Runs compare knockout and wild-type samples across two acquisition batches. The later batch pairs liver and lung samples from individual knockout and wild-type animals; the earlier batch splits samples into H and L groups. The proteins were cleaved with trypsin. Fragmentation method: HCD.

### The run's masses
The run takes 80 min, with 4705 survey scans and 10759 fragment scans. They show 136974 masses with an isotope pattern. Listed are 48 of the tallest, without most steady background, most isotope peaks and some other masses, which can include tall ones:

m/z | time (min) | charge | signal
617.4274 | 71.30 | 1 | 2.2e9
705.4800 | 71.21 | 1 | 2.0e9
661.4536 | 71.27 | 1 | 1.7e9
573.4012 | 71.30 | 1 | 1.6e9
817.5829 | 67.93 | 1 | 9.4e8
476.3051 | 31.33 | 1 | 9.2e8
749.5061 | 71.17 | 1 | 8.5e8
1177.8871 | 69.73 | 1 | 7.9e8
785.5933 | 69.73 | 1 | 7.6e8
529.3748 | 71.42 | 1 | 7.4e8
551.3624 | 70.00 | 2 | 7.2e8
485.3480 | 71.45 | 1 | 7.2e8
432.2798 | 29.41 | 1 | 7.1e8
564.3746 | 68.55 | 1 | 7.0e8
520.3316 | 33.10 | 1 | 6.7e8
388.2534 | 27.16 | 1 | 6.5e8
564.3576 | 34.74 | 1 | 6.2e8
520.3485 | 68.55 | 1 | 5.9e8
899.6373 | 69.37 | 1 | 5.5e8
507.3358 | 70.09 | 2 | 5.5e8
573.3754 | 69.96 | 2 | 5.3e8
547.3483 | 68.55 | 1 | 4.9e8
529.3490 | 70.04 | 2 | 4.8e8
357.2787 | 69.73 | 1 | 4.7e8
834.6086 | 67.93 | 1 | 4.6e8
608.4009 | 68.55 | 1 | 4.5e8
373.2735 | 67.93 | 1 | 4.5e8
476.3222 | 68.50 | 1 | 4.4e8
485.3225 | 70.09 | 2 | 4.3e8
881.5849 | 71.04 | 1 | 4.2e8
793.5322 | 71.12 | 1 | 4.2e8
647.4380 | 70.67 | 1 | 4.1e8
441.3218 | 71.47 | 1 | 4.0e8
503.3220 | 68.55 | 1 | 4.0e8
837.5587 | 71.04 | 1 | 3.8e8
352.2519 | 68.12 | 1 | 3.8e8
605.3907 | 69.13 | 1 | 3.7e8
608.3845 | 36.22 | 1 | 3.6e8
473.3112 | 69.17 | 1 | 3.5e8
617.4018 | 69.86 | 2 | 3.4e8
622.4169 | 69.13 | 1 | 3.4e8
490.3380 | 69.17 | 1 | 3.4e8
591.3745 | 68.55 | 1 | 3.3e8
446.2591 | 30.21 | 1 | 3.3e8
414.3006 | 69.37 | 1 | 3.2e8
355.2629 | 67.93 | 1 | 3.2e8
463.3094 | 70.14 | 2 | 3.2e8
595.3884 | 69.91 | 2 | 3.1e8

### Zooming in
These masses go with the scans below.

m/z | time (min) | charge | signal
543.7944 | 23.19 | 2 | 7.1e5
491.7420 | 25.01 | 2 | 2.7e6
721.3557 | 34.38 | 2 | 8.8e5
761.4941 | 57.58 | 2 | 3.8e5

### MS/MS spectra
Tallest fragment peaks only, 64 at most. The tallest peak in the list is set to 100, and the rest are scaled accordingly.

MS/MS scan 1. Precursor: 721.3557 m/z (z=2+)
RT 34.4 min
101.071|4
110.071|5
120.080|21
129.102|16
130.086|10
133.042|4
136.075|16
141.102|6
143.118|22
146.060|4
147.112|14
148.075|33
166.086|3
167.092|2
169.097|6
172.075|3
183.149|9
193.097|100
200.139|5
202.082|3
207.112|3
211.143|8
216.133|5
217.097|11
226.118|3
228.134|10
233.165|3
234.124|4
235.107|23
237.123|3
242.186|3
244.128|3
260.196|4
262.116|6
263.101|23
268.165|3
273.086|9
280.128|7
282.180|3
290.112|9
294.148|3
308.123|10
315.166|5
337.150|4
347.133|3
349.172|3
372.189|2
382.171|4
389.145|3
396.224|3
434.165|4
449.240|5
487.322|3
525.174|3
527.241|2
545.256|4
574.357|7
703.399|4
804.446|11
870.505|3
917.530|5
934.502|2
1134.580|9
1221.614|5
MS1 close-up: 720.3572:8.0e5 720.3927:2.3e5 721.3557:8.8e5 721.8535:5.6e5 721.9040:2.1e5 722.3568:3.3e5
Proposed sequence: [Carbamidomethyl]-YSGC[Carbamidomethyl]LTESNLIK
Assignment confidence: 0.85
Other contenders: something unlisted (confidence 0.15)
Interpreted peaks: 129.102 (y1-H2O), 130.086 (y1-NH3), 133.042 (imm(C(cam))), 136.075 (imm(Y)), 147.112 (y1), 193.097 (a1), 200.139 (internal-NL-CO), 202.082 (internal-SN), 228.134 (internal-NL), 242.186 (y2-H2O), 260.196 (y2), 280.128 (a2), 290.112 (b2-H2O), 308.123 (b2), 315.166 (internal-SNL), 337.150 (a3), 347.133 (b3-H2O), 487.322 (y4), 525.174 (b4), 574.357 (y5), 703.399 (y6), 804.446 (y7), 917.530 (y8), 1134.580 (y10), 1221.614 (y11)

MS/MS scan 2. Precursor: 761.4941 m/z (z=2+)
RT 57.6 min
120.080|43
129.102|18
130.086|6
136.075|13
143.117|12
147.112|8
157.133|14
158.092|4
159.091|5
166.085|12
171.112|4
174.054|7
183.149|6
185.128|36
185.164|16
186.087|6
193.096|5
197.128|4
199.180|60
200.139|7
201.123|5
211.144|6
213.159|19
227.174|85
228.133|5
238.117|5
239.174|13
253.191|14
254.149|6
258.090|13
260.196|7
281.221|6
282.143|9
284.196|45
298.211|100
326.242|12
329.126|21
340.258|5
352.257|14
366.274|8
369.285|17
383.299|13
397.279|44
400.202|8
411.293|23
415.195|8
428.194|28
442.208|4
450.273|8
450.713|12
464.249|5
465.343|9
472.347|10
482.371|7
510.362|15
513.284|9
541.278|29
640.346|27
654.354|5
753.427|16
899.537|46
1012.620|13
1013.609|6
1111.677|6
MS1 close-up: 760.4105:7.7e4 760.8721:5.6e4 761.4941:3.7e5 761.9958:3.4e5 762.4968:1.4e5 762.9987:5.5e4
Proposed sequence: ILALVIPC[Carbamidomethyl]AVLVLK
Assignment confidence: 0.99
Interpreted peaks: 129.102 (y1-H2O), 130.086 (y1-NH3), 147.112 (y1), 199.180 (a2), 227.174 (b2), 260.196 (y2), 284.196 (internal-ALV), 298.211 (b3), 326.242 (internal-LVI), 329.126 (internal-PC[Carbamidomethyl]A), 383.299 (a4), 397.279 (internal-LALV), 411.293 (b4), 428.194 (internal-PC[Carbamidomethyl]AV), 442.208 (internal-IPC[Carbamidomethyl]A), 450.273 (y8²⁺), 472.347 (y4), 482.371 (a5), 510.362 (b5), 541.278 (internal-PC[Carbamidomethyl]AVL), 640.346 (internal-PC[Carbamidomethyl]AVLV), 899.537 (y8), 1012.620 (y9), 1111.677 (y10)

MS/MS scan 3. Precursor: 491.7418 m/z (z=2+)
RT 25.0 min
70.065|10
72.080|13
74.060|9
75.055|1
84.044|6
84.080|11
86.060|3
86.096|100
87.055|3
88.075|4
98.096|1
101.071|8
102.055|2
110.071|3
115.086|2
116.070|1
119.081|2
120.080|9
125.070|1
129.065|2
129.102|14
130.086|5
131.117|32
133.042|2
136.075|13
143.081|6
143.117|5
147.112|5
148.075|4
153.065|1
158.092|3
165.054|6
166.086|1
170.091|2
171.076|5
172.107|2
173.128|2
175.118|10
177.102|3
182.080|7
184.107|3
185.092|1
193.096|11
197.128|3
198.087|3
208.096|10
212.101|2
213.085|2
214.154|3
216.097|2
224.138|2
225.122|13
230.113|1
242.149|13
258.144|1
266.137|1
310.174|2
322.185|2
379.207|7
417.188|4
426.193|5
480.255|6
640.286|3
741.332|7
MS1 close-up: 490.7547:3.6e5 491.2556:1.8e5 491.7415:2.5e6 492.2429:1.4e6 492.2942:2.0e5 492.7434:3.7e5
Proposed sequence: LQTC[Carbamidomethyl]TGFR
Assignment confidence: 0.99
Interpreted peaks: 74.060 (imm(T)), 84.044 (imm(Q-NH3)), 86.096 (imm(L/I)), 101.071 (imm(Q)), 120.080 (imm(F)), 133.042 (imm(C(cam))), 158.092 (y1-NH3), 175.118 (y1), 212.101 (internal-QT-H2O), 214.154 (a2), 224.138 (b2-H2O), 225.122 (b2-NH3), 230.113 (internal-QT), 242.149 (b2), 322.185 (y2), 379.207 (y3), 426.193 (y7-H2O²⁺), 480.255 (y4), 640.286 (y5), 741.332 (y6)

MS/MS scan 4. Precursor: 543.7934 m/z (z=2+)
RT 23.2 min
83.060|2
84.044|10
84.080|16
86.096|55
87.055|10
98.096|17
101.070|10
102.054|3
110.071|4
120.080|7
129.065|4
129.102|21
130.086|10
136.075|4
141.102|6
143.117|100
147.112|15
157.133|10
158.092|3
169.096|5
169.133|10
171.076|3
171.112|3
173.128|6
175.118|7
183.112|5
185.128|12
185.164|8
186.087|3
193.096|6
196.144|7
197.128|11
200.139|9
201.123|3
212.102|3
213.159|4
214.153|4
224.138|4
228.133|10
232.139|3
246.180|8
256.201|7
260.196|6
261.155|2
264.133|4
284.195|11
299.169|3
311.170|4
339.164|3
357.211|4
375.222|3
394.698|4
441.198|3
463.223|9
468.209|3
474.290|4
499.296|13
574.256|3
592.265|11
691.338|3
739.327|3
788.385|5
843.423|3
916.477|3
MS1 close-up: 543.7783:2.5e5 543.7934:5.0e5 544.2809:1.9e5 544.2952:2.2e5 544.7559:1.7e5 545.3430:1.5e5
Proposed sequence: [Carbamidomethyl]-IGQQEVEVK
Assignment confidence: 0.70
Other contenders: something unlisted (confidence 0.30)
Interpreted peaks: 84.044 (imm(E-H2O)), 84.080 (imm(K-NH3)), 86.096 (imm(L/I)), 101.070 (imm(Q)), 102.054 (imm(E)), 129.102 (y1-H2O), 130.086 (y1-NH3), 143.117 (a1), 147.112 (y1), 158.092 (internal-GQ-CO), 171.112 (b1), 186.087 (internal-GQ), 200.139 (a2), 228.133 (b2), 246.180 (y2), 339.164 (b3-NH3), 357.211 (y3-H2O), 375.222 (y3), 474.290 (y4), 916.477 (y8)

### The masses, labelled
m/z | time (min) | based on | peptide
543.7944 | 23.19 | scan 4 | [Carbamidomethyl]-IGQQEVEVK (uncertain)
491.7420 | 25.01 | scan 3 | LQTC[Carbamidomethyl]TGFR
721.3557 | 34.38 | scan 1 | [Carbamidomethyl]-YSGC[Carbamidomethyl]LTESNLIK
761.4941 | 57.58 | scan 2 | ILALVIPC[Carbamidomethyl]AVLVLK